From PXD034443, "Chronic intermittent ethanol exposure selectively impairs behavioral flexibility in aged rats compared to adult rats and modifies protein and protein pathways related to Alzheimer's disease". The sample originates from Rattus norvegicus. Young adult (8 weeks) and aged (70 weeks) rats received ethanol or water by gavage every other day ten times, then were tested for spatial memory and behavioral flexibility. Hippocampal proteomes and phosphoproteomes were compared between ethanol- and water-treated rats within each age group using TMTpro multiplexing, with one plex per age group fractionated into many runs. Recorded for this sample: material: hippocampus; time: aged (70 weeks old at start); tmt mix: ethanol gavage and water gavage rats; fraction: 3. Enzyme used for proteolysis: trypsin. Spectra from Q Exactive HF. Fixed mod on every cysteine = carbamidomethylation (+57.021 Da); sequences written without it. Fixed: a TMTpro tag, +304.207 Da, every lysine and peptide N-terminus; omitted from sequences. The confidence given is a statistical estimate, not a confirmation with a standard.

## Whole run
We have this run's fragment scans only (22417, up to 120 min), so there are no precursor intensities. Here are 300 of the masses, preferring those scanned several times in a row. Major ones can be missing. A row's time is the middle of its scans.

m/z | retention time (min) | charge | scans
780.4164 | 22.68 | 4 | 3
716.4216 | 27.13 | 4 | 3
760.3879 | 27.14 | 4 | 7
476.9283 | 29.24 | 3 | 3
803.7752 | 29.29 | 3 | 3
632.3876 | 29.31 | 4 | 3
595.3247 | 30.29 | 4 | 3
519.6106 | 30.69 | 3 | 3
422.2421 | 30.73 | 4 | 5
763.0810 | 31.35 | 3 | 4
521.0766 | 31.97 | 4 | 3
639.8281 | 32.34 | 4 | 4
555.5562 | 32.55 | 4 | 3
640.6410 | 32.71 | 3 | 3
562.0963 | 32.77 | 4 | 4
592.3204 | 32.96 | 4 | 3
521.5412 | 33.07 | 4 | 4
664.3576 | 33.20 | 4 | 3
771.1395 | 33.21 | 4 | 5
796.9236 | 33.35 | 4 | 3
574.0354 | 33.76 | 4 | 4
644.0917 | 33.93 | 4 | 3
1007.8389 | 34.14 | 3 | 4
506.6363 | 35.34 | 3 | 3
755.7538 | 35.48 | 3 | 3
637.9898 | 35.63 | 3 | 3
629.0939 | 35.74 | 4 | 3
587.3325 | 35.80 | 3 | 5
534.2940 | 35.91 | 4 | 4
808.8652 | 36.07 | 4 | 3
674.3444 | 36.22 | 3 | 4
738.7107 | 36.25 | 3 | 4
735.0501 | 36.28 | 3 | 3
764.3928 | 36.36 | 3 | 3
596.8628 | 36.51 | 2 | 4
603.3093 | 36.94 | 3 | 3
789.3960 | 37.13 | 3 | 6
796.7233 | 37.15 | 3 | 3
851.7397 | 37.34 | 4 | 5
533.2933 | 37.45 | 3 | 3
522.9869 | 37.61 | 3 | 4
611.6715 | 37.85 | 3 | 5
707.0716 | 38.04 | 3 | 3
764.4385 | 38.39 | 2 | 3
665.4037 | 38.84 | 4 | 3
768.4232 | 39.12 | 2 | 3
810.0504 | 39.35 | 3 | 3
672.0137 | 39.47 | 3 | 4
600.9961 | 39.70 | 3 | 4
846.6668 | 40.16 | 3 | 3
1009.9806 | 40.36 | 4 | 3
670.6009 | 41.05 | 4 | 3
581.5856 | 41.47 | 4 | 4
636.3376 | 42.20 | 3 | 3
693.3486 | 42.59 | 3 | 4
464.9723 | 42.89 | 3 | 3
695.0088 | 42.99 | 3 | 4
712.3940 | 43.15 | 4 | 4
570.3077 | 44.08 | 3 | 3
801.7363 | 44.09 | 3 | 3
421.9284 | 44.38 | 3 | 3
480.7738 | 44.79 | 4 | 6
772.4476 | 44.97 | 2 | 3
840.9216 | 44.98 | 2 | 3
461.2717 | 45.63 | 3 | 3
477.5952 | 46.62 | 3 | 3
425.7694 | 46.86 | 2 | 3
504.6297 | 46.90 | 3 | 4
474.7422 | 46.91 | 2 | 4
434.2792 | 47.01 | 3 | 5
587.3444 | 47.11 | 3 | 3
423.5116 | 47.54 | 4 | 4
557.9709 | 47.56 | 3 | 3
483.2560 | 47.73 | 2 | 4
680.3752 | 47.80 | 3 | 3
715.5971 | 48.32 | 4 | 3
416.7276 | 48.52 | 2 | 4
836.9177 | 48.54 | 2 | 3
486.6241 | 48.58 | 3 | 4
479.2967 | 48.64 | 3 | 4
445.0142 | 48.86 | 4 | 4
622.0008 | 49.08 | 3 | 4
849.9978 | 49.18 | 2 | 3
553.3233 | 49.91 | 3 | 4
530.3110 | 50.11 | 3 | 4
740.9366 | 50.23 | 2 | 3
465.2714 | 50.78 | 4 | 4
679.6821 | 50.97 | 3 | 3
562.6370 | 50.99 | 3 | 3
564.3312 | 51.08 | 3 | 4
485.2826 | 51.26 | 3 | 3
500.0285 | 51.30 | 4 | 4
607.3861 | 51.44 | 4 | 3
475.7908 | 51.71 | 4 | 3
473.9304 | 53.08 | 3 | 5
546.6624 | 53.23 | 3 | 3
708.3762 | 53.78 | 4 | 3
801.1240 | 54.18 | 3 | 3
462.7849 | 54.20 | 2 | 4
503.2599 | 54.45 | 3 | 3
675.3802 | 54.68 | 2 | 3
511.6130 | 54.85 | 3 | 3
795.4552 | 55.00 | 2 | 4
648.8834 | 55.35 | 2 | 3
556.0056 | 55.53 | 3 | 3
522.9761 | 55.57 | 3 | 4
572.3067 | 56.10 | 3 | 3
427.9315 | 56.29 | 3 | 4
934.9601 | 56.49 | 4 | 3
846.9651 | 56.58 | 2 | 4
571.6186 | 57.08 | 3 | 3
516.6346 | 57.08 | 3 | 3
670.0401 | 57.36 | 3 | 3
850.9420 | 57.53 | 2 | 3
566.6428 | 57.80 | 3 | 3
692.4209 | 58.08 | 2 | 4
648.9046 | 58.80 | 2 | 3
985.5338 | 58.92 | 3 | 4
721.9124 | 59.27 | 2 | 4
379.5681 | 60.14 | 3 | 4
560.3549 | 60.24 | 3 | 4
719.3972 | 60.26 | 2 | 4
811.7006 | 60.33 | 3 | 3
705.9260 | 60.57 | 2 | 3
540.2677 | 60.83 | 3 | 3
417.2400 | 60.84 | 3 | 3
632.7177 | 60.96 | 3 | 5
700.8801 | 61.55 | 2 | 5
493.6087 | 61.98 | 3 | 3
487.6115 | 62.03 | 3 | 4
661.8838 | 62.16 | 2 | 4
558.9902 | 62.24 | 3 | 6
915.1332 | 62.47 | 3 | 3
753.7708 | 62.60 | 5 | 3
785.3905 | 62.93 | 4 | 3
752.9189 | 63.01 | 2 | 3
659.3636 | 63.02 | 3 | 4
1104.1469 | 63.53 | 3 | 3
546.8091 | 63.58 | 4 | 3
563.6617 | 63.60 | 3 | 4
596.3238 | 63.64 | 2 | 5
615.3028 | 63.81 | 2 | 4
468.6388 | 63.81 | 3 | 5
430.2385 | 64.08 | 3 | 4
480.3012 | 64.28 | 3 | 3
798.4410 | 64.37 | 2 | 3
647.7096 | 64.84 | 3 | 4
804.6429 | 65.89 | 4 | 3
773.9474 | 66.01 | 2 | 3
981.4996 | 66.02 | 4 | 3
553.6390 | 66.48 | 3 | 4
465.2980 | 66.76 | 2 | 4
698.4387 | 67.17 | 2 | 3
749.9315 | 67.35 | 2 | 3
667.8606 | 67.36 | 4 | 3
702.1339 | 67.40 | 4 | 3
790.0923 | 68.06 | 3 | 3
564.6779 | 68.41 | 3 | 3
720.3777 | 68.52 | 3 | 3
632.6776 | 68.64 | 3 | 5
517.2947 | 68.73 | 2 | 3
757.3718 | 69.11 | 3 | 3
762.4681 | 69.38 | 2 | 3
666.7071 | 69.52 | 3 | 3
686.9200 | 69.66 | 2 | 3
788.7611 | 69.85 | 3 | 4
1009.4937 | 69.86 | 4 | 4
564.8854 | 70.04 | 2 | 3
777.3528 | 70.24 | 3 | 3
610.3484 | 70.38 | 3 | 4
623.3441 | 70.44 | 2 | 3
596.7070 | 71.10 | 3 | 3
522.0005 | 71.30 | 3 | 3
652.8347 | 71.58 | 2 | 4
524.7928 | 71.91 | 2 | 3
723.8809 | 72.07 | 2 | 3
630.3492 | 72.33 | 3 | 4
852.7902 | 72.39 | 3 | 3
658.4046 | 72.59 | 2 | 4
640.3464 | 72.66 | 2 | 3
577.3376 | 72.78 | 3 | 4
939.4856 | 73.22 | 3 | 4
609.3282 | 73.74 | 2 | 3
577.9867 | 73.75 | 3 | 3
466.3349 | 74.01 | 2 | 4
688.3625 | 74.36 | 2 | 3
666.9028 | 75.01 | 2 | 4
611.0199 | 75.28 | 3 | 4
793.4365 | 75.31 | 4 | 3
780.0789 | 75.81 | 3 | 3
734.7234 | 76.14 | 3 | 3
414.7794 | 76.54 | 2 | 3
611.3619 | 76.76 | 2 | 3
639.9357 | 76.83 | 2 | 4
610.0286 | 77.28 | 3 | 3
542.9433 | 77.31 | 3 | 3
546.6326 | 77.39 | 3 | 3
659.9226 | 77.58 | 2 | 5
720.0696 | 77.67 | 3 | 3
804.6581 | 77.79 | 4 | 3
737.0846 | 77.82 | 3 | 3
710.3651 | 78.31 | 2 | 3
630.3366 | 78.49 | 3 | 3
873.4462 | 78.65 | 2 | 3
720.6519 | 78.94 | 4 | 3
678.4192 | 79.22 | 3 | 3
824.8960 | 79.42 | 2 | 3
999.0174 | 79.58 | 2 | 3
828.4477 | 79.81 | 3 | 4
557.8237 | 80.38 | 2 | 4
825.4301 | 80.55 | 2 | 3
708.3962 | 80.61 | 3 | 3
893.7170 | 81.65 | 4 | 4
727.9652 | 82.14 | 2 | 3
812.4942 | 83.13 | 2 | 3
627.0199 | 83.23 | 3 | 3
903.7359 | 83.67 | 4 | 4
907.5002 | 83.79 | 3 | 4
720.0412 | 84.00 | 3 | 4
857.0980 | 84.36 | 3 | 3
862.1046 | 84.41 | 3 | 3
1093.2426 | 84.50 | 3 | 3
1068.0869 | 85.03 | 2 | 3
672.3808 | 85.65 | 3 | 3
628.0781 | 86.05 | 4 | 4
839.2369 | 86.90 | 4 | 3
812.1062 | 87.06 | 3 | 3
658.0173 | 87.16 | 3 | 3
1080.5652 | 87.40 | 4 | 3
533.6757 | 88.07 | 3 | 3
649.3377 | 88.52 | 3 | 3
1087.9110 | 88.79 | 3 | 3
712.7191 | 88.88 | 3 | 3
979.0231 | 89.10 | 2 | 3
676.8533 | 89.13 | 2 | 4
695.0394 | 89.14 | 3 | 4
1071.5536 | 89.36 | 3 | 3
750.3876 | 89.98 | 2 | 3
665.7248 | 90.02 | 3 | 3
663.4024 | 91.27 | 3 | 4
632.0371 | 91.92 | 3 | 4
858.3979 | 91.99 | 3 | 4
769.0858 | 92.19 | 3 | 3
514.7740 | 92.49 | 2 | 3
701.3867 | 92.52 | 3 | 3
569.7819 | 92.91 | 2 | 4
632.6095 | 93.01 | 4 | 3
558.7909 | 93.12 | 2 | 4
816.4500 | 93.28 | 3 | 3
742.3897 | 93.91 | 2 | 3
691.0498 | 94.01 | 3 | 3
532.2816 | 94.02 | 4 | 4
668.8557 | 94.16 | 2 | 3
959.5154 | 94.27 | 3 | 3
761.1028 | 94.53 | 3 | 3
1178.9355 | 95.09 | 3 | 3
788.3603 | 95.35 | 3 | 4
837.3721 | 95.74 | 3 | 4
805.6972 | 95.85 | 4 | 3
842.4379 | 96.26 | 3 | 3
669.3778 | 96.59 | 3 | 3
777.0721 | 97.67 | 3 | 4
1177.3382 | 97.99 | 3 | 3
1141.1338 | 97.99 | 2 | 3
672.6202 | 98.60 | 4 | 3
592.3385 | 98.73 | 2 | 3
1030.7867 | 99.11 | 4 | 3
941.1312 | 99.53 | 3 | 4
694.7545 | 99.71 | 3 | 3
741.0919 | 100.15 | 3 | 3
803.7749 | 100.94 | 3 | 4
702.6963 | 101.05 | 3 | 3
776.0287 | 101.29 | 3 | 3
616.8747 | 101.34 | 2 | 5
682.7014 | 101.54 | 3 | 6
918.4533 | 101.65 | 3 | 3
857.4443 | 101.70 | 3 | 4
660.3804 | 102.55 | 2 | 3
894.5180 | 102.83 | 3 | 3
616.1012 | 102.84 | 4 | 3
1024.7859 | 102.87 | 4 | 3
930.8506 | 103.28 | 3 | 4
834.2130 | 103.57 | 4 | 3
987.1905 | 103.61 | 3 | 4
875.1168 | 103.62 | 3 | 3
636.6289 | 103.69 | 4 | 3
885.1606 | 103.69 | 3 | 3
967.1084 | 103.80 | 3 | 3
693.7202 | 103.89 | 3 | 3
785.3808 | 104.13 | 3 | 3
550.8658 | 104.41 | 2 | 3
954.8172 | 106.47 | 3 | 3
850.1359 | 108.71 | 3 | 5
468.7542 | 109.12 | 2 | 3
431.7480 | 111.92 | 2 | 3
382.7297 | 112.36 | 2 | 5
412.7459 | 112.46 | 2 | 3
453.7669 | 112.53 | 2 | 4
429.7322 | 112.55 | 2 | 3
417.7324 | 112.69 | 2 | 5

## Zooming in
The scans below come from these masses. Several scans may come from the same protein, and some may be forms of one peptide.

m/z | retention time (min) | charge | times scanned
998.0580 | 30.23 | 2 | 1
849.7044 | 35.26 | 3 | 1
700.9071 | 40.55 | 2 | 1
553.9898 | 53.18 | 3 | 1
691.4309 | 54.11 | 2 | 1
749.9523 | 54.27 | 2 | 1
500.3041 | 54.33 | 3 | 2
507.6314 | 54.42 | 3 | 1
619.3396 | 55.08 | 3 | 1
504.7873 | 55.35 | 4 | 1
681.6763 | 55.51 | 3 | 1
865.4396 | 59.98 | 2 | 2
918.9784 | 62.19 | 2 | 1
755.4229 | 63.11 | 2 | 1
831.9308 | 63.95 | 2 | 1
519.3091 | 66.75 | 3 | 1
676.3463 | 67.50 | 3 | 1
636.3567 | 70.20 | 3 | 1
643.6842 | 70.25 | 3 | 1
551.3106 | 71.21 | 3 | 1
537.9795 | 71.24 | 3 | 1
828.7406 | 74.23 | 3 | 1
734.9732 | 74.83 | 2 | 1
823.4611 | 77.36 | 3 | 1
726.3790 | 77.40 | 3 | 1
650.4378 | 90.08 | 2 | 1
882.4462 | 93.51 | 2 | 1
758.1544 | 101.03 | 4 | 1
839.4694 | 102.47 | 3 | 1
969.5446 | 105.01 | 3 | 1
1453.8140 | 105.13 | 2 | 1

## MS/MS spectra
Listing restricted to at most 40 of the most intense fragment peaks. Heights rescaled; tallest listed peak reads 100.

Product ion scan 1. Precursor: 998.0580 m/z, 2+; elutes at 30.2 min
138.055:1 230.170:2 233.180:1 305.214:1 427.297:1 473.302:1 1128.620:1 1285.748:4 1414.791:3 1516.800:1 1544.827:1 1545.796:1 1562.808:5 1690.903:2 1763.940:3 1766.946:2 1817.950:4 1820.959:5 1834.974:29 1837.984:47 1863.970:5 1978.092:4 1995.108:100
Interpreted peaks:
1285.748,y5+
1414.791,y6+
1544.827,b7+
1516.800,a7+
1995.108,parent+
305.214,intact tag
Peptide: FEEHKNEK + a sodium ion in place of a proton (+21.982 Da) (site open)
Probability: 0.40
From: NADH dehydrogenase [ubiquinone] 1 beta subcomplex subunit 9 (Ndufb9, B5DER0), if the peptide is right

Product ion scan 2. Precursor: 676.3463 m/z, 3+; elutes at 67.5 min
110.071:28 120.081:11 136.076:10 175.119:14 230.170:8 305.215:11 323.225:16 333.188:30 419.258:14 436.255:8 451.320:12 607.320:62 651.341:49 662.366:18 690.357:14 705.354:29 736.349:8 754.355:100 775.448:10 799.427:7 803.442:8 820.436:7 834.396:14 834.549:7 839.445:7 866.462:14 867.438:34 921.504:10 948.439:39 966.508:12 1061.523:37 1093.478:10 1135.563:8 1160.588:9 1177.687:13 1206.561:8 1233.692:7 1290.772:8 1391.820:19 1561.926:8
Interpreted peaks:
175.119,y1+
333.188,y3+
705.354,y7+
834.396,y8+
948.439,y9+
1061.523,y10+
1160.588,y11+
419.258,b1+
607.320,b3+
754.355,b4+
867.438,b5+
966.508,b6+
690.357,b4-CH4SO+
736.349,b4-H2O+
803.442,b5-CH4SO+
839.445,a5+
305.215,intact tag
Peptide: NMGM[Oxidation]IVINEGSLDGTR
Probability: 0.98
From: Phospholipid-transporting ATPase (Atp8a1, A6JDA0)

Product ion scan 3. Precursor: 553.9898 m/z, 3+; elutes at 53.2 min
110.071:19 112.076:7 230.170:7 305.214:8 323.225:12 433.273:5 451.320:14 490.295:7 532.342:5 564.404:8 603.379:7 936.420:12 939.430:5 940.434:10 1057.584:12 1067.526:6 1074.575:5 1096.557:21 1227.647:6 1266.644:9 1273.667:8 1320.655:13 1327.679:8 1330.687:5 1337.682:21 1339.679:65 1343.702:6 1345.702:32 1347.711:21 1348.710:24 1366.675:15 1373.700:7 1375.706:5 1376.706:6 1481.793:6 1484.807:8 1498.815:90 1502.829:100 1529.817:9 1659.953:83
Interpreted peaks:
451.320,y1+
564.404,y2+
1057.584,y7+
433.273,b1+
490.295,b2+
603.379,b3+
1096.557,b8+
1659.953,parent+
305.214,intact tag
Peptide: QGLPATSDIK and a sodium ion in place of a proton (+21.982 Da), position not fixed by the fragments
Probability: 0.40
From: Phospholipid-transporting ATPase (Atp8a1, A6JDA0), if the peptide is right

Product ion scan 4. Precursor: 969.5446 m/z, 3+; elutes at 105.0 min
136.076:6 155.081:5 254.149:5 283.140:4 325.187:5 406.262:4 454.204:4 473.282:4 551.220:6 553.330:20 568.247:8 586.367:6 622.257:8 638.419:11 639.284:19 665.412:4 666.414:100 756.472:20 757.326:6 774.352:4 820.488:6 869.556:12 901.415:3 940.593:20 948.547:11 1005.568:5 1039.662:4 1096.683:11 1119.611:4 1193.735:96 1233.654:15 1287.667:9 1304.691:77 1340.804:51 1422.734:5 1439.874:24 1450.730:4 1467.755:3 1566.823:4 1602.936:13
Interpreted peaks:
473.282,y5+
586.367,y6+
756.472,y8+
869.556,y9+
940.593,y10+
1039.662,y11+
1096.683,y12+
1193.735,y13+
1340.804,y14+
1439.874,y15+
1602.936,y16+
406.262,b1+
553.330,b2+
666.414,b3+
820.488,b5+
948.547,b6+
1005.568,b7+
1119.611,b8+
1233.654,b9+
1304.691,b10+
1467.755,b11+
1566.823,b12+
1287.667,b10-NH3+
1450.730,b11-NH3+
638.419,a3+
155.081,int PG
254.149,int PGV
283.140,int PGQ
325.187,int PGVA
454.204,int PGQGN
568.247,int PGQGNN
136.076,immonium Y
Peptide: TFIPGQGNNAYVFPGVALGIIAGGIR
Probability: 0.99
From: Malic enzyme (Me3, A0A0G2K4C6)

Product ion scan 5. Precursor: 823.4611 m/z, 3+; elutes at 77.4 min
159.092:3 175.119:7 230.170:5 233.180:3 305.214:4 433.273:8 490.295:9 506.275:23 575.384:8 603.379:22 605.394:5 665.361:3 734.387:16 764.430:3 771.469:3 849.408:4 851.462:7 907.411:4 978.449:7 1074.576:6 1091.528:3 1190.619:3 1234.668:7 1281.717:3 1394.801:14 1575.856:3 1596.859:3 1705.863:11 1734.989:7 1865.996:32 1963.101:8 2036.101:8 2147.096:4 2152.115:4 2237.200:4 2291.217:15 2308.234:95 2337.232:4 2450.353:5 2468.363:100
Interpreted peaks:
175.119,y1+
506.275,y4+
734.387,y6+
849.408,y7+
1281.717,y8+
1394.801,y9+
1596.859,y11+
1865.996,y14+
2036.101,y16+
433.273,b1+
490.295,b2+
603.379,b3+
771.469,b5+
1074.576,b8+
1734.989,b11+
1963.101,b13+
575.384,a3+
2468.363,parent+
305.214,intact tag
Peptide: QGLPATSDIKDIDSLMR
Probability: 0.99
From: Phospholipid-transporting ATPase (Atp8a1, A6JDA0)

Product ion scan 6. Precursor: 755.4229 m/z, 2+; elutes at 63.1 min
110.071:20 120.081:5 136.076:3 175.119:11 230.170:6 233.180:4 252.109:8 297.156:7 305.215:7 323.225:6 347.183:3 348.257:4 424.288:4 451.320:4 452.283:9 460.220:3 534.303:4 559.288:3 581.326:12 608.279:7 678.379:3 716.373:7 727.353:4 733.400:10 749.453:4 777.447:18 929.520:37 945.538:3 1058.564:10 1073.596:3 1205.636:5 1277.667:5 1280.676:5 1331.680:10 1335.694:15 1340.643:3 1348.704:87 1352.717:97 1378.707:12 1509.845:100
Interpreted peaks:
175.119,y1+
733.400,y6+
929.520,y8+
1058.564,y9+
452.283,b1+
581.326,b2+
678.379,b3+
777.447,b4+
945.538,b6+
1073.596,b7+
716.373,y6-NH3+
424.288,a1+
749.453,a4+
1509.845,parent+
297.156,int PAQ
460.220,int PAQY
559.288,int PAQYV
120.081,immonium F
136.076,immonium Y
305.215,intact tag
Peptide: FEPVPAQYVR
Probability: 0.99
From: Neuropilin-2 (Nrp2, O35276)

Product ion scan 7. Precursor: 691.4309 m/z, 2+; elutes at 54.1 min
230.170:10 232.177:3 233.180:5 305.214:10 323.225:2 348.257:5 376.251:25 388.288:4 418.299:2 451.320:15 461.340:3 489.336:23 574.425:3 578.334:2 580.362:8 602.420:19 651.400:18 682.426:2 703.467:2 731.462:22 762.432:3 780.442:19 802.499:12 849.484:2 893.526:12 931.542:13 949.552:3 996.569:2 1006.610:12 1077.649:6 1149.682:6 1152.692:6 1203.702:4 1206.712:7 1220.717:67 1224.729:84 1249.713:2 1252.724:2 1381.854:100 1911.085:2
Interpreted peaks:
451.320,y1+
580.362,y2+
651.400,y3+
780.442,y4+
893.526,y5+
1006.610,y6+
376.251,b1+
489.336,b2+
602.420,b3+
731.462,b4+
802.499,b5+
931.542,b6+
762.432,y4-H2O+
348.257,a1+
461.340,a2+
574.425,a3+
703.467,a4+
682.426,parent-H2O++
1381.854,parent+
305.214,intact tag
Peptide: ALIEAEK
Probability: 0.90
Close rivals: ALLEAEK - 0.10
From: Erlin-2 (Erlin2, B5DEH2)

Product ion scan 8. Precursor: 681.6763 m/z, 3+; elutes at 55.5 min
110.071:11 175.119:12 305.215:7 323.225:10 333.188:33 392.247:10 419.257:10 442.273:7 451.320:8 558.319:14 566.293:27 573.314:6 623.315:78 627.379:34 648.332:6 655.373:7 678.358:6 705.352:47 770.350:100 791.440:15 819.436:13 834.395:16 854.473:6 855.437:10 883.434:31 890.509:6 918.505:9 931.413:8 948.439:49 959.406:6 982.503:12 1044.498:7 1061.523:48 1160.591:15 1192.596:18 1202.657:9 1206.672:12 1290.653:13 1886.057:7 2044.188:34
Compared with scan 2, the neutral mass is about 15.99 Da heavier. The peaks in common include scan 2's b1+, y1+, y3+, y7+, y8+, y9+, y10+ and y11+. Shifted by that mass: that scan's b3+ to 623.315, b4+ to 770.350, b5+ to 883.434, b6+ to 982.503.
Interpreted peaks:
175.119,y1+
333.188,y3+
648.332,y6+
705.352,y7+
834.395,y8+
948.439,y9+
1061.523,y10+
1160.591,y11+
419.257,b1+
566.293,b2+
623.315,b3+
770.350,b4+
883.434,b5+
982.503,b6+
931.413,y9-NH3+
1044.498,y10-NH3+
819.436,b5-CH4SO+
918.505,b6-CH4SO+
1192.596,b8-NH3+
855.437,a5+
305.215,intact tag
Peptide: NM[Oxidation]GM[Oxidation]IVINEGSLDGTR
Probability: 0.99
From: Phospholipid-transporting ATPase (Atp8a1, A6JDA0)

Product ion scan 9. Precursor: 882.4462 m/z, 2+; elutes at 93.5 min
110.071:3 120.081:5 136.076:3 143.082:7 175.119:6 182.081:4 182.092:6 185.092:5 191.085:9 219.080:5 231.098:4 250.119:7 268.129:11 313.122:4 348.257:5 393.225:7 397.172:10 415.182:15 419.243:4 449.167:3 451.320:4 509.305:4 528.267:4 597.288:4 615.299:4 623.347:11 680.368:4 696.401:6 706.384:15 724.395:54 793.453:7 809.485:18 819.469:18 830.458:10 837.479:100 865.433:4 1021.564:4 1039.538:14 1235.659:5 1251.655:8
Interpreted peaks:
182.081,y1+
313.122,y2+
509.305,b2+
623.347,b3+
724.395,b4+
837.479,b5+
1021.564,b7+
1251.655,b9+
706.384,b4-H2O+
819.469,b5-H2O+
696.401,a4+
809.485,a5+
185.092,int PS
191.085,int SM-CO
219.080,int SM
231.098,int TE
415.182,int PSTE
528.267,int PSTEI
615.299,int PSTEIS
120.081,immonium F
136.076,immonium Y
Peptide: GFNTLPSTEISMY
Probability: 0.99
From: Voltage-dependent calcium channel gamma-2 subunit (Cacng2, Q71RJ2)

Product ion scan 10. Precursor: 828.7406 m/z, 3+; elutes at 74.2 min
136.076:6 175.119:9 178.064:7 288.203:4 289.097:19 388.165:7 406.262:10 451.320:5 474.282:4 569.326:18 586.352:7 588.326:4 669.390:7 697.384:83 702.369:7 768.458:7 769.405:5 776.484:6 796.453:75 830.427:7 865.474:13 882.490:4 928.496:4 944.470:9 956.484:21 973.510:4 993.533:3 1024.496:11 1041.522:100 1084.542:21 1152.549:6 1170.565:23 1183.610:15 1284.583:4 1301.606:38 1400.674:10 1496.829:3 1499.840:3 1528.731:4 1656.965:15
Interpreted peaks:
175.119,y1+
288.203,y2+
474.282,y3+
588.326,y4+
702.369,y5+
830.427,y6+
944.470,y7+
1041.522,y8+
1170.565,y9+
1301.606,y10+
1400.674,y11+
1528.731,y12+
406.262,b1+
569.326,b2+
697.384,b3+
796.453,b4+
956.484,b5+
1084.542,b6+
1183.610,b7+
1024.496,y8-NH3+
1152.549,y9-H2O+
1284.583,y10-NH3+
669.390,a3+
768.458,a4+
289.097,int CQ
388.165,int QVC
136.076,immonium Y
Peptide: TYQVCQVMEPNQNNWLR
Probability: 0.99
From: Ephrin type-A receptor 7 (Epha7, P54759)

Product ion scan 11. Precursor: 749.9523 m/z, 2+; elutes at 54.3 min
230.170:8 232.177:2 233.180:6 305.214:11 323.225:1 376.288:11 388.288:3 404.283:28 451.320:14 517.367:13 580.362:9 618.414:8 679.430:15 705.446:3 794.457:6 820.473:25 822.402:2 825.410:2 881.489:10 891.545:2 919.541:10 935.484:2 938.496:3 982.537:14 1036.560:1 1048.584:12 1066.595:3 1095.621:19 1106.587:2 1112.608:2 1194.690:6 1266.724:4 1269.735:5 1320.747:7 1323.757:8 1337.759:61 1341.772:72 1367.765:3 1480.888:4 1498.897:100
Interpreted peaks:
451.320,y1+
580.362,y2+
679.430,y3+
794.457,y4+
881.489,y5+
982.537,y6+
1095.621,y7+
404.283,b1+
517.367,b2+
618.414,b3+
705.446,b4+
820.473,b5+
919.541,b6+
1048.584,b7+
376.288,a1+
891.545,a6+
1498.897,parent+
305.214,intact tag
Peptide: VLTSDVEK
Probability: 0.99
From: Malic enzyme (Me3, A0A0G2K4C6)

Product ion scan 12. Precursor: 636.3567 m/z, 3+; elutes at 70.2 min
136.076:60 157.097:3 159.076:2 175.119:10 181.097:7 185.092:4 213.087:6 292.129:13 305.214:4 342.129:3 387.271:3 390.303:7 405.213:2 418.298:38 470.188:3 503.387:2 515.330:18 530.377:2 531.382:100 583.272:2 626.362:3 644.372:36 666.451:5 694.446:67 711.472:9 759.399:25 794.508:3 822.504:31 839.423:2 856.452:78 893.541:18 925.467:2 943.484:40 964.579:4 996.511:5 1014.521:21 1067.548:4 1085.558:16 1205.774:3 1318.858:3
Interpreted peaks:
175.119,y1+
387.271,y3+
515.330,y5+
644.372,y6+
759.399,y7+
856.452,y8+
943.484,y9+
1014.521,y10+
1085.558,y11+
405.213,y12+++
418.298,b1+
531.382,b2+
694.446,b3+
822.504,b4+
893.541,b5+
964.579,b6+
626.362,y6-H2O+
839.423,y8-NH3+
925.467,y9-H2O+
996.511,y10-H2O+
1067.548,y11-H2O+
390.303,a1+
503.387,a2+
666.451,a3+
794.508,a4+
157.097,int SP-CO
159.076,int AS
185.092,int SP
213.087,int PD
292.129,int YQ
342.129,int PDE
470.188,int PDEGA
583.272,int PDEGAL
136.076,immonium Y
305.214,intact tag
Peptide: IIYQAASPDEGALVR
Probability: 0.99
From: Phospholipid-transporting ATPase (Atp8a1, A6JDA0)

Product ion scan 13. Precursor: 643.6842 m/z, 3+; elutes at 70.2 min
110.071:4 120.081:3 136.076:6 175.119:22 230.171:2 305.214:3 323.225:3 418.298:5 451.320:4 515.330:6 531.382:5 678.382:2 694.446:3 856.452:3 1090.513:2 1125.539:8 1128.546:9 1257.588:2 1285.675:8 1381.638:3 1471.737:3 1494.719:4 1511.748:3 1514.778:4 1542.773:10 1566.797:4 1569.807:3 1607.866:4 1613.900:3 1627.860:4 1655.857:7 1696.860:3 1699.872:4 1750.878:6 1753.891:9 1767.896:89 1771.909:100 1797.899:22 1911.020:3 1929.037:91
Compared with scan 12, the neutral mass is about 21.98 Da heavier. Recurring here: that scan's b1+, b2+, b3+, y1+ and y5+.
Interpreted peaks:
175.119,y1+
515.330,y5+
1511.748,y14+
418.298,b1+
531.382,b2+
694.446,b3+
1285.675,b9+
1471.737,b11+
1542.773,b12+
1655.857,b13+
1090.513,y11-NH3+
1381.638,y13-NH3+
1494.719,y14-NH3+
1514.778,a12+
1627.860,a13+
1929.037,parent+
136.076,immonium Y
305.214,intact tag
Peptide: IIYQAASPDEGALVR and a sodium ion in place of a proton (+21.982 Da), position not fixed by the fragments
Probability: 0.90
From: Phospholipid-transporting ATPase (Atp8a1, A6JDA0)

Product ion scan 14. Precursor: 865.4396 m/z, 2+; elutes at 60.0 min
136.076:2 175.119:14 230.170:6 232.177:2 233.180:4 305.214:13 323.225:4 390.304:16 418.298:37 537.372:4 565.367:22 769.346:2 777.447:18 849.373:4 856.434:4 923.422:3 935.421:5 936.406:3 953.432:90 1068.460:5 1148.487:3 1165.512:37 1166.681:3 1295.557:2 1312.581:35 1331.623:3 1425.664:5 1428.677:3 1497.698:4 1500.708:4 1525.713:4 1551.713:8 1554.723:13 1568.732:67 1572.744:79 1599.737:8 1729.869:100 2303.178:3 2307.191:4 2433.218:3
Interpreted peaks:
175.119,y1+
769.346,y7+
953.432,y9+
1068.460,y10+
1165.512,y11+
1312.581,y12+
418.298,b1+
565.367,b2+
777.447,b4+
849.373,y8-NH3+
935.421,y9-H2O+
936.406,y9-NH3+
1148.487,y11-NH3+
1295.557,y12-NH3+
390.304,a1+
537.372,a2+
856.434,parent-H2O++
1729.869,parent+
136.076,immonium Y
305.214,intact tag
Peptide: IFPDSPGGTSYER
Probability: 0.99
From: NADH dehydrogenase [ubiquinone] 1 beta subcomplex subunit 9 (Ndufb9, B5DER0)

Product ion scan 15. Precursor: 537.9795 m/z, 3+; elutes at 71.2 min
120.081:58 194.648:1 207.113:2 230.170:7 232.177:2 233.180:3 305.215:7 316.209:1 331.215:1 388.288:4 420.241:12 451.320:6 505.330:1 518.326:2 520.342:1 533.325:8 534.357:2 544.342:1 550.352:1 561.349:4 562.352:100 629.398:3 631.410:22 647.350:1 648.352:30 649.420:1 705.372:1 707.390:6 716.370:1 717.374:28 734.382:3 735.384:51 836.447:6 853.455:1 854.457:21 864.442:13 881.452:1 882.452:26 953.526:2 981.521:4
Interpreted peaks:
451.320,y1+
534.357,y2+
631.410,y3+
316.209,y3++
420.241,b1+
533.325,b2+
648.352,b3+
735.384,b4+
882.452,b5+
981.521,b6+
717.374,b4-H2O+
864.442,b5-H2O+
505.330,a2+
707.390,a4+
854.457,a5+
953.526,a6+
120.081,immonium F
305.215,intact tag
Peptide: DIDSFVPT[Dehydrated]K
Probability: 0.90
From: Dihydrolipoyllysine-residue acetyltransferase component of pyruvate dehydrogenase complex, mitochondrial (Dlat, P08461)

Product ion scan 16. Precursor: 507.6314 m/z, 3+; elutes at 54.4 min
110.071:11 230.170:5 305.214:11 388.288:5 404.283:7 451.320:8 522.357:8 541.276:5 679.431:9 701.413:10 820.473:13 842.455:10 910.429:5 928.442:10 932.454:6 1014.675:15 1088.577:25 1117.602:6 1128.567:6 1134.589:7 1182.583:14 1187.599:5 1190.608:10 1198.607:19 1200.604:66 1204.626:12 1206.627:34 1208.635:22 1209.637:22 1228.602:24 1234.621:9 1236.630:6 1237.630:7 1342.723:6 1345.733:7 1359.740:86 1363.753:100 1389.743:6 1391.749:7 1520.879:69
Interpreted peaks:
451.320,y1+
701.413,y3+
1117.602,y7+
404.283,b1+
820.473,b5+
1520.879,parent+
305.214,intact tag
Peptide: VLTSDVEK with a sodium ion in place of a proton (+21.982 Da); the site is not settled
Probability: 0.25
From: Malic enzyme (Me3, A0A0G2K4C6), if the peptide is right

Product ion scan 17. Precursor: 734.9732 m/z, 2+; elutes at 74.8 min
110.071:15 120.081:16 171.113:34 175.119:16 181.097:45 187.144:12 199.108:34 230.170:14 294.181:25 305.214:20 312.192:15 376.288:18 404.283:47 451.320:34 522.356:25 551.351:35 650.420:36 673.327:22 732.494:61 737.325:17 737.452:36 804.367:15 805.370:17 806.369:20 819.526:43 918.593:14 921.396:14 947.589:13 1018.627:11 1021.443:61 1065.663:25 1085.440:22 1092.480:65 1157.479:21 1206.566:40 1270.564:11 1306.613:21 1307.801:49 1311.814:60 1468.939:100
Interpreted peaks:
451.320,y1+
522.356,y2+
732.494,y4+
819.526,y5+
918.593,y6+
1065.663,y7+
404.283,b1+
551.351,b2+
650.420,b3+
737.452,b4+
947.589,b6+
1018.627,b7+
376.288,a1+
1468.939,parent+
120.081,immonium F
305.214,intact tag
Peptide: VFVSPLAK
Probability: 0.99
From: Dihydrolipoyllysine-residue acetyltransferase component of pyruvate dehydrogenase complex, mitochondrial (Dlat, P08461)

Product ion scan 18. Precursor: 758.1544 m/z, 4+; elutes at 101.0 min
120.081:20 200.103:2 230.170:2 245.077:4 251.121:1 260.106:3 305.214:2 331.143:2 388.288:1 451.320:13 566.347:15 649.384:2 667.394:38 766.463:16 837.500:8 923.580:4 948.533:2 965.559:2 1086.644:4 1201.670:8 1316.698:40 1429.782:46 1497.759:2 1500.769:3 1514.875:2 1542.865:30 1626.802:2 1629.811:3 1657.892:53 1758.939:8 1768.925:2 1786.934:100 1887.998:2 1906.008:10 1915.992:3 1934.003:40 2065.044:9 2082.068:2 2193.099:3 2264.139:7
Interpreted peaks:
451.320,y1+
566.347,y2+
667.394,y3+
766.463,y4+
837.500,y5+
965.559,y6+
923.580,b3+
1086.644,b4+
1201.670,b5+
1316.698,b6+
1429.782,b7+
1542.865,b8+
1657.892,b9+
1786.934,b10+
1934.003,b11+
2065.044,b12+
2193.099,b13+
2264.139,b14+
649.384,y3-H2O+
948.533,y6-NH3+
1768.925,b10-H2O+
1915.992,b11-H2O+
1514.875,a8+
1758.939,a10+
1906.008,a11+
200.103,int QA
245.077,int DE
260.106,int MQ
331.143,int MQA
120.081,immonium F
305.214,intact tag
Peptide: GKEYDDLLDEFMQAVTDK
Probability: 0.99
From: Malic enzyme (Me3, A0A0G2K4C6)

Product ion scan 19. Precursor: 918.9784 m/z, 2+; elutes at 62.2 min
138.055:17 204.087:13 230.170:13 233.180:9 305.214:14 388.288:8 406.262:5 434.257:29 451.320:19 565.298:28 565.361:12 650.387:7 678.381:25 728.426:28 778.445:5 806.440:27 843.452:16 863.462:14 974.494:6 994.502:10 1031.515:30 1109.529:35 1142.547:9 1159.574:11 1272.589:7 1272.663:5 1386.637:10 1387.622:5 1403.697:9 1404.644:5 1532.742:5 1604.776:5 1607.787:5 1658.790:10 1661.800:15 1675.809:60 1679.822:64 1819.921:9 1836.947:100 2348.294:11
Interpreted peaks:
451.320,y1+
565.361,y2+
728.426,y3+
843.452,y4+
974.494,y5+
1031.515,y6+
1159.574,y7+
1272.663,y8+
1403.697,y9+
434.257,b1+
565.298,b2+
678.381,b3+
806.440,b4+
863.462,b5+
994.502,b6+
1109.529,b7+
1272.589,b8+
1386.637,b9+
1142.547,y7-NH3+
406.262,a1+
650.387,a3+
778.445,a4+
1836.947,parent+
305.214,intact tag
Peptide: EMLQGMDYNK
Probability: 0.99
From: Diacylglycerol kinase gamma (Dgkg, P49620)

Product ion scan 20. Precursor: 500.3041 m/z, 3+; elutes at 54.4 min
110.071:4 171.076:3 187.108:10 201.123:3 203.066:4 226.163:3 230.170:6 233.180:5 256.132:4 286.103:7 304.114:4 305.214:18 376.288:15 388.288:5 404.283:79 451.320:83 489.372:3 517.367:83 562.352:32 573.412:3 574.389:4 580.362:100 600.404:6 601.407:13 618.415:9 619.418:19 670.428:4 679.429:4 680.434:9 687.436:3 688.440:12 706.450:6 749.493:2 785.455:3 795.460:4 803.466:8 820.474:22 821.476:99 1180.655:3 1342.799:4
The same neutral mass as scan 11, in a different charge state and at about the same time. Shared peaks include that scan's b1+, b2+, b3+, b5+, y1+, y2+ and y3+.
Interpreted peaks:
451.320,y1+
226.163,y1++
580.362,y2+
679.429,y3+
404.283,b1+
517.367,b2+
618.415,b3+
820.474,b5+
562.352,y2-H2O+
600.404,b3-H2O+
687.436,b4-H2O+
376.288,a1+
489.372,a2+
203.066,int SD
286.103,int TSD-H2O
304.114,int TSD
305.214,intact tag
Peptide: VLTSDVEK
Probability: 0.99
From: Malic enzyme (Me3, A0A0G2K4C6)

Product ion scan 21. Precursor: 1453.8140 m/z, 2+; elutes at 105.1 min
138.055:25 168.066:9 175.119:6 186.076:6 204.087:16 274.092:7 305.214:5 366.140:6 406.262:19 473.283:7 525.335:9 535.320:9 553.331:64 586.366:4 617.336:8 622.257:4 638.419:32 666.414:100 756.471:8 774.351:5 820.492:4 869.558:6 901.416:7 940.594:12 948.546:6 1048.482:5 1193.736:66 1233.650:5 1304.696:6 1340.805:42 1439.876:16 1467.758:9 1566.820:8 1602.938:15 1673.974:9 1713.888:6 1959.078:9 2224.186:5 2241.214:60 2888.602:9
Same neutral mass as scan 4, in a different charge state and at about the same time. Recurring here: that scan's y6+, y8+, y9+, y10+, y13+, y14+, y15+ and y16+.
Interpreted peaks:
175.119,y1+
473.283,y5+
586.366,y6+
756.471,y8+
869.558,y9+
940.594,y10+
1193.736,y13+
1340.805,y14+
1439.876,y15+
1602.938,y16+
1673.974,y17+
1959.078,y20+
2241.214,y23+
406.262,b1+
553.331,b2+
666.414,b3+
820.492,b5+
948.546,b6+
1233.650,b9+
1304.696,b10+
1467.758,b11+
1566.820,b12+
1713.888,b13+
2224.186,y23-NH3+
535.320,b2-H2O+
525.335,a2+
638.419,a3+
305.214,intact tag
Peptide: TFIPGQGNNAYVFPGVALGIIAGGIR
Probability: 0.99
From: Malic enzyme (Me3, A0A0G2K4C6)

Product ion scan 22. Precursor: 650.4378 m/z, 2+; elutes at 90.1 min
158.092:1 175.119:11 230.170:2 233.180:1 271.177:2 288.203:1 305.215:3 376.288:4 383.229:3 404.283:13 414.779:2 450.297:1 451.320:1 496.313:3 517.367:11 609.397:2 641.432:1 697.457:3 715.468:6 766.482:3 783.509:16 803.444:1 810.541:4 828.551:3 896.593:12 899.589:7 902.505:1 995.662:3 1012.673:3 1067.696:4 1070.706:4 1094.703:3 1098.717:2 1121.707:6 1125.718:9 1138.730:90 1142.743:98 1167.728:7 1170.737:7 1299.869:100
Interpreted peaks:
175.119,y1+
288.203,y2+
783.509,y7+
896.593,y8+
404.283,b1+
517.367,b2+
715.468,b4+
828.551,b5+
899.589,b6+
1012.673,b7+
158.092,y1-NH3+
271.177,y2-NH3+
766.482,y7-NH3+
697.457,b4-H2O+
810.541,b5-H2O+
376.288,a1+
641.432,parent-H2O++
1299.869,parent+
383.229,int PTLA
496.313,int PTLAL
609.397,int PTLALL
305.215,intact tag
Peptide: VIPTLALLR
Probability: 0.99
From: Thioredoxin domain-containing protein 9 (Txndc9, Q8K581)

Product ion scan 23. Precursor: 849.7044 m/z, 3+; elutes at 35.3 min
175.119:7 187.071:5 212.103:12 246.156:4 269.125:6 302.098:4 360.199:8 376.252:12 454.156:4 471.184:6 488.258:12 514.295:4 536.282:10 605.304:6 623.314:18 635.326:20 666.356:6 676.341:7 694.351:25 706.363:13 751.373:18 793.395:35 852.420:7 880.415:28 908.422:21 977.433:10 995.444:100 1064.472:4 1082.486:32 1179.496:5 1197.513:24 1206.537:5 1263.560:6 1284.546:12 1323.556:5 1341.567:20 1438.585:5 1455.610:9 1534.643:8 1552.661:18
Interpreted peaks:
175.119,y1+
246.156,y2+
360.199,y3+
488.258,y4+
635.326,y5+
706.363,y6+
793.395,y7+
908.422,y8+
1082.486,y10+
1197.513,y11+
1284.546,y12+
1341.567,y13+
1455.610,y14+
376.252,b1+
536.282,b2+
623.314,b3+
694.351,b4+
751.373,b5+
880.415,b6+
995.444,b7+
1206.537,b9+
1263.560,b10+
1552.661,b13+
1064.472,y10-H2O+
1179.496,y11-H2O+
1323.556,y13-H2O+
1438.585,y14-NH3+
605.304,b3-H2O+
676.341,b4-H2O+
977.433,b7-H2O+
1534.643,b13-H2O+
666.356,a4+
852.420,a6+
187.071,int GE
212.103,int PN
269.125,int PNG
302.098,int GED
471.184,int PNGSD
Peptide: ACSAGEDPNGSDSSDSAFQNAR
Probability: 0.99
From: Prickle planar cell polarity protein 2 (Prickle2, A0ABK0LLG8)

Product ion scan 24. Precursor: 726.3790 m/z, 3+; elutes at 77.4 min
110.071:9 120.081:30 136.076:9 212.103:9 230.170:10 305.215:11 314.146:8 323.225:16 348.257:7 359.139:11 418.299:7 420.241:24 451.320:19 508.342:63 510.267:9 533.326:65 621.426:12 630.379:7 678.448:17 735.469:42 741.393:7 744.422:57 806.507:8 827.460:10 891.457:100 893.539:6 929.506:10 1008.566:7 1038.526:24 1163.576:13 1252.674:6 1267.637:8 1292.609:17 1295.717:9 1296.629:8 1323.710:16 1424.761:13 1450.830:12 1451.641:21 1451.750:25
Interpreted peaks:
451.320,y1+
508.342,y2+
621.426,y3+
678.448,y4+
735.469,y5+
806.507,y6+
893.539,y7+
1008.566,y8+
420.241,b1+
533.326,b2+
630.379,b3+
744.422,b4+
891.457,b5+
1038.526,b6+
827.460,b5-CH4SO+
212.103,int PN
359.139,int PNM[Oxidation]
120.081,immonium F
305.215,intact tag
Peptide: DIPNM[Oxidation]FMDSAGGLGK
Probability: 0.99
From: Erlin-2 (Erlin2, B5DEH2)

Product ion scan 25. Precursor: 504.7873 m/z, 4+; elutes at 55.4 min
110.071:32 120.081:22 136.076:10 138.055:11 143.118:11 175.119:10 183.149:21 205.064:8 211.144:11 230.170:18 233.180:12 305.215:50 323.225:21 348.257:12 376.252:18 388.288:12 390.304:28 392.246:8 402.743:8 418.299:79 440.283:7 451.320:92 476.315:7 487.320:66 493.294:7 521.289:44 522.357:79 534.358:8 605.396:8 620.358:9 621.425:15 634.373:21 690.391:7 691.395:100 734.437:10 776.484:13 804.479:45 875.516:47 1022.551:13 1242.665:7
Interpreted peaks:
451.320,y1+
522.357,y2+
621.425,y3+
392.246,b1+
521.289,b2+
634.373,b3+
691.395,b4+
804.479,b5+
875.516,b6+
1022.551,b7+
776.484,y5-NH3+
493.294,a2+
205.064,int M[Oxidation]G
305.215,intact tag
Peptide: SEIGIAM[Oxidation]GSGTAVAK
Probability: 0.99
From: Sarcoplasmic/endoplasmic reticulum calcium ATPase 2 (Atp2a2, P11507)

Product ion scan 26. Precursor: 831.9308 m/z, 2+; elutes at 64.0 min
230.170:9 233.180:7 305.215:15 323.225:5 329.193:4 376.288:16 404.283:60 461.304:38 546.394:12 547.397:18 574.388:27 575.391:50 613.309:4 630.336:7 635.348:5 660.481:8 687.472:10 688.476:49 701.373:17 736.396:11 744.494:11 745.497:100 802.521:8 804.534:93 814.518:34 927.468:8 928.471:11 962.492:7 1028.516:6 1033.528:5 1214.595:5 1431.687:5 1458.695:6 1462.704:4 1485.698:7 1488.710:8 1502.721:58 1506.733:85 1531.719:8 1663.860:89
Interpreted peaks:
329.193,y3+
630.336,y6+
701.373,y7+
927.468,y9+
1028.516,y10+
1214.595,y11+
635.348,b3+
736.396,b4+
962.492,b6+
1033.528,b7+
613.309,y6-NH3+
305.215,intact tag
Peptide: GSWTPEAPGFGPR
Probability: 0.90
From: Beclin 1-associated autophagy-related key regulator (Atg14, D4A4K3)

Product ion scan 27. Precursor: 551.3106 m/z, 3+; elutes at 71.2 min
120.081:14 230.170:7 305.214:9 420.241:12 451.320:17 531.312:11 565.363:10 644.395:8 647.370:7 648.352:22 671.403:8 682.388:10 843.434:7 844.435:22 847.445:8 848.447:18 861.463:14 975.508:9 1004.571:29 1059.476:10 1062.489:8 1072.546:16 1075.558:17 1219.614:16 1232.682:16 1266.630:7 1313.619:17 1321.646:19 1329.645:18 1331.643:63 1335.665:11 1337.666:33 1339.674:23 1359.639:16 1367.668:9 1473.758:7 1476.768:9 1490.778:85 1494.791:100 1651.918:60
Interpreted peaks: nothing assigned
Peptide: unidentified

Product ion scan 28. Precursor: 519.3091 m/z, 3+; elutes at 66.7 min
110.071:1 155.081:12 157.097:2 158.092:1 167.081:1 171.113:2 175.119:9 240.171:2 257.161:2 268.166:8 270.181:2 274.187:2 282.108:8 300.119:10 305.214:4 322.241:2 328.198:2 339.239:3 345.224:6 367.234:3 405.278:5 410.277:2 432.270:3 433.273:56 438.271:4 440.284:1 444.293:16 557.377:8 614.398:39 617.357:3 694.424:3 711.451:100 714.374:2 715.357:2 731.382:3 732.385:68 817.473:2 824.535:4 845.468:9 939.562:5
Interpreted peaks:
175.119,y1+
274.187,y2+
345.224,y3+
444.293,y4+
557.377,y5+
614.398,y6+
711.451,y7+
824.535,y8+
939.562,y9+
433.273,b1+
617.357,b3+
732.385,b4+
845.468,b5+
158.092,y1-NH3+
257.161,y2-NH3+
328.198,y3-NH3+
694.424,y7-NH3+
714.374,b4-H2O+
715.357,b4-NH3+
405.278,a1+
817.473,a5+
155.081,int PG
171.113,int GI
268.166,int LPG
270.181,int GIV
282.108,int PSD-H2O
300.119,int PSD
367.234,int PGIV
438.271,int PGIVA
305.214,intact tag
Peptide: QPSDLPGIVAVR
Probability: 0.99
From: Calpain-5 (Capn5, Q8R4C0)

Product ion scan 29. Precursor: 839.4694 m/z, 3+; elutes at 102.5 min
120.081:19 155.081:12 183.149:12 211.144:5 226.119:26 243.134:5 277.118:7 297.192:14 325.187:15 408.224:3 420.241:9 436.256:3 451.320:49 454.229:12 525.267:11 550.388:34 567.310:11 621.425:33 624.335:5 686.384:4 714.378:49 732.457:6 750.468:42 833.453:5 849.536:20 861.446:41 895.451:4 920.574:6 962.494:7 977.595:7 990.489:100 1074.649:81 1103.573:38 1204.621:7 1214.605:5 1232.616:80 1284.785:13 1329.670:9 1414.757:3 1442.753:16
Interpreted peaks:
451.320,y1+
550.388,y2+
621.425,y3+
750.468,y4+
849.536,y5+
920.574,y6+
977.595,y7+
1074.649,y8+
1284.785,y10+
420.241,b1+
567.310,b2+
714.378,b3+
861.446,b4+
990.489,b5+
1103.573,b6+
1232.616,b7+
1329.670,b8+
1442.753,b9+
732.457,y4-H2O+
1214.605,b7-H2O+
686.384,a3+
833.453,a4+
962.494,a5+
1204.621,a7+
1414.757,a9+
155.081,int PG
183.149,int PL-CO
211.144,int PL
226.119,int PGA
243.134,int EL
277.118,int FE
325.187,int PGAV
436.256,int PLPGA
454.229,int PGAVE
525.267,int PGAVEA
120.081,immonium F
Peptide: DFFFELEPLPGAVEAVK
Probability: 0.99
From: 5',3'-nucleotidase, mitochondrial (Nt5m, D4A5J2)

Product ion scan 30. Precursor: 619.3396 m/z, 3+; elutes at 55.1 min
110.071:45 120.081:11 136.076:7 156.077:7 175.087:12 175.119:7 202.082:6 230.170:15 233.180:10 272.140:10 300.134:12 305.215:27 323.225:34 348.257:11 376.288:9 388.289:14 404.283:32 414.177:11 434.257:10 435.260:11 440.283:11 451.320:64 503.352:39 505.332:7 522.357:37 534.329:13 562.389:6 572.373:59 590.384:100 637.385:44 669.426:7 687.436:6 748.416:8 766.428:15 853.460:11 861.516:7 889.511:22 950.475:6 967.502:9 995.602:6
Interpreted peaks: nothing assigned
Peptide: no reliable match

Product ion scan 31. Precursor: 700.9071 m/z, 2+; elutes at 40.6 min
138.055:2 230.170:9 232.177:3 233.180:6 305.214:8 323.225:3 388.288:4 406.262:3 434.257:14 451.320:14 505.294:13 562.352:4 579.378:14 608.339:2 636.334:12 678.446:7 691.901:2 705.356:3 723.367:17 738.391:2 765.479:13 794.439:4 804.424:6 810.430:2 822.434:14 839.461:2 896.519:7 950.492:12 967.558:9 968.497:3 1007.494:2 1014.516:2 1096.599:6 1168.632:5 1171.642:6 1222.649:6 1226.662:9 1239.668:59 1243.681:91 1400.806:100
Interpreted peaks:
451.320,y1+
579.378,y2+
678.446,y3+
765.479,y4+
896.519,y5+
967.558,y6+
434.257,b1+
505.294,b2+
636.334,b3+
723.367,b4+
822.434,b5+
950.492,b6+
562.352,y2-NH3+
705.356,b4-H2O+
804.424,b5-H2O+
406.262,a1+
608.339,a3+
794.439,a5+
691.901,parent-H2O++
1400.806,parent+
305.214,intact tag
Peptide: EAMSVQK
Probability: 0.99
From: Malic enzyme (Me3, A0A0G2K4C6)

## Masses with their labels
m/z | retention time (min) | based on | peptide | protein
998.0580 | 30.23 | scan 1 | FEEHKNEK, carrying a sodium ion in place of a proton (+21.982 Da) at an undetermined site (only a guess) | Ndufb9, if the peptide is right
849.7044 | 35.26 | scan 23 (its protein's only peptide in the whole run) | ACSAGEDPNGSDSSDSAFQNAR | Prickle2 (rests on one peptide)
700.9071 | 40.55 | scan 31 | EAMSVQK | Me3
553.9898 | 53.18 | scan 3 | QGLPATSDIK with a sodium ion in place of a proton (+21.982 Da); the site is not settled (only a guess) | Atp8a1, if the peptide is right
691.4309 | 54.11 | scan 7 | ALIEAEK | Erlin2
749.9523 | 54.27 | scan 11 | VLTSDVEK | Me3
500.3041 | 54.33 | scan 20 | VLTSDVEK | Me3
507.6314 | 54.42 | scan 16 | VLTSDVEK with a sodium ion in place of a proton (+21.982 Da) (unlocalised) (only a guess) | Me3, if the peptide is right
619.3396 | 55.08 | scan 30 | not assigned | -
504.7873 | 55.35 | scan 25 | SEIGIAM[Oxidation]GSGTAVAK | Atp2a2
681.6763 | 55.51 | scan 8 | NM[Oxidation]GM[Oxidation]IVINEGSLDGTR | Atp8a1
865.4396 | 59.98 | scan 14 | IFPDSPGGTSYER | Ndufb9
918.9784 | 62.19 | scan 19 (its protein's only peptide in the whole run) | EMLQGMDYNK | Dgkg (rests on one peptide)
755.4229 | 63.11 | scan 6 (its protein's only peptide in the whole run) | FEPVPAQYVR | Nrp2 (rests on one peptide)
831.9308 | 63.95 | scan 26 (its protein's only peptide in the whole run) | GSWTPEAPGFGPR | Atg14 (rests on one peptide)
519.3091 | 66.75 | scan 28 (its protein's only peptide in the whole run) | QPSDLPGIVAVR | Capn5 (rests on one peptide)
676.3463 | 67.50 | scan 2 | NMGM[Oxidation]IVINEGSLDGTR | Atp8a1
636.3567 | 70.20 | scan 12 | IIYQAASPDEGALVR | Atp8a1
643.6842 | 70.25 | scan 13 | IIYQAASPDEGALVR with a sodium ion in place of a proton (+21.982 Da); the site is not settled | Atp8a1
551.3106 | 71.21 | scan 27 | not assigned | -
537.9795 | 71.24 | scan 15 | DIDSFVPT[Dehydrated]K | Dlat
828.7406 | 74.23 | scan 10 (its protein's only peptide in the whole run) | TYQVCQVMEPNQNNWLR | Epha7 (rests on one peptide)
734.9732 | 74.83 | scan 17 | VFVSPLAK | Dlat
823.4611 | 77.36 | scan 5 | QGLPATSDIKDIDSLMR | Atp8a1
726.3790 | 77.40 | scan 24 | DIPNM[Oxidation]FMDSAGGLGK | Erlin2
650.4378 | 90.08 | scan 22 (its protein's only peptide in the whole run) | VIPTLALLR | Txndc9 (rests on one peptide)
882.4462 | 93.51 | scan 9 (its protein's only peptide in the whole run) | GFNTLPSTEISMY | Cacng2 (rests on one peptide)
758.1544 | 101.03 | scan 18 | GKEYDDLLDEFMQAVTDK | Me3
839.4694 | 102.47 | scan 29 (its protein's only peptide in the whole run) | DFFFELEPLPGAVEAVK | Nt5m (rests on one peptide)
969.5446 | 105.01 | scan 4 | TFIPGQGNNAYVFPGVALGIIAGGIR | Me3
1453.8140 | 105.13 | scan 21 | TFIPGQGNNAYVFPGVALGIIAGGIR | Me3

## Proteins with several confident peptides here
- Scans 2, 5, 8, 12 and 13: 3 peptides of Phospholipid-transporting ATPase (Atp8a1, A6JDA0). These scans cover residues 198-214, 484-498 and 690-705 of its 1088 residues. Scan 3 may belong here too.
- Scans 4, 11, 18, 20, 21 and 31: 4 peptides of Malic enzyme (Me3, A0A0G2K4C6). These scans cover residues 124-131, 307-324, 535-560 and 651-657 of its 658 residues. Scan 16 may belong here too.
- Scans 7 and 24: 2 peptides of Erlin-2 (Erlin2, B5DEH2). These scans cover residues 214-220 and 300-314 of its 339 residues.
- Scans 15 and 17: 2 peptides of Dihydrolipoyllysine-residue acetyltransferase component of pyruvate dehydrogenase complex, mitochondrial (Dlat, P08461). These scans cover residues 341-348 and 374-382 of its 632 residues.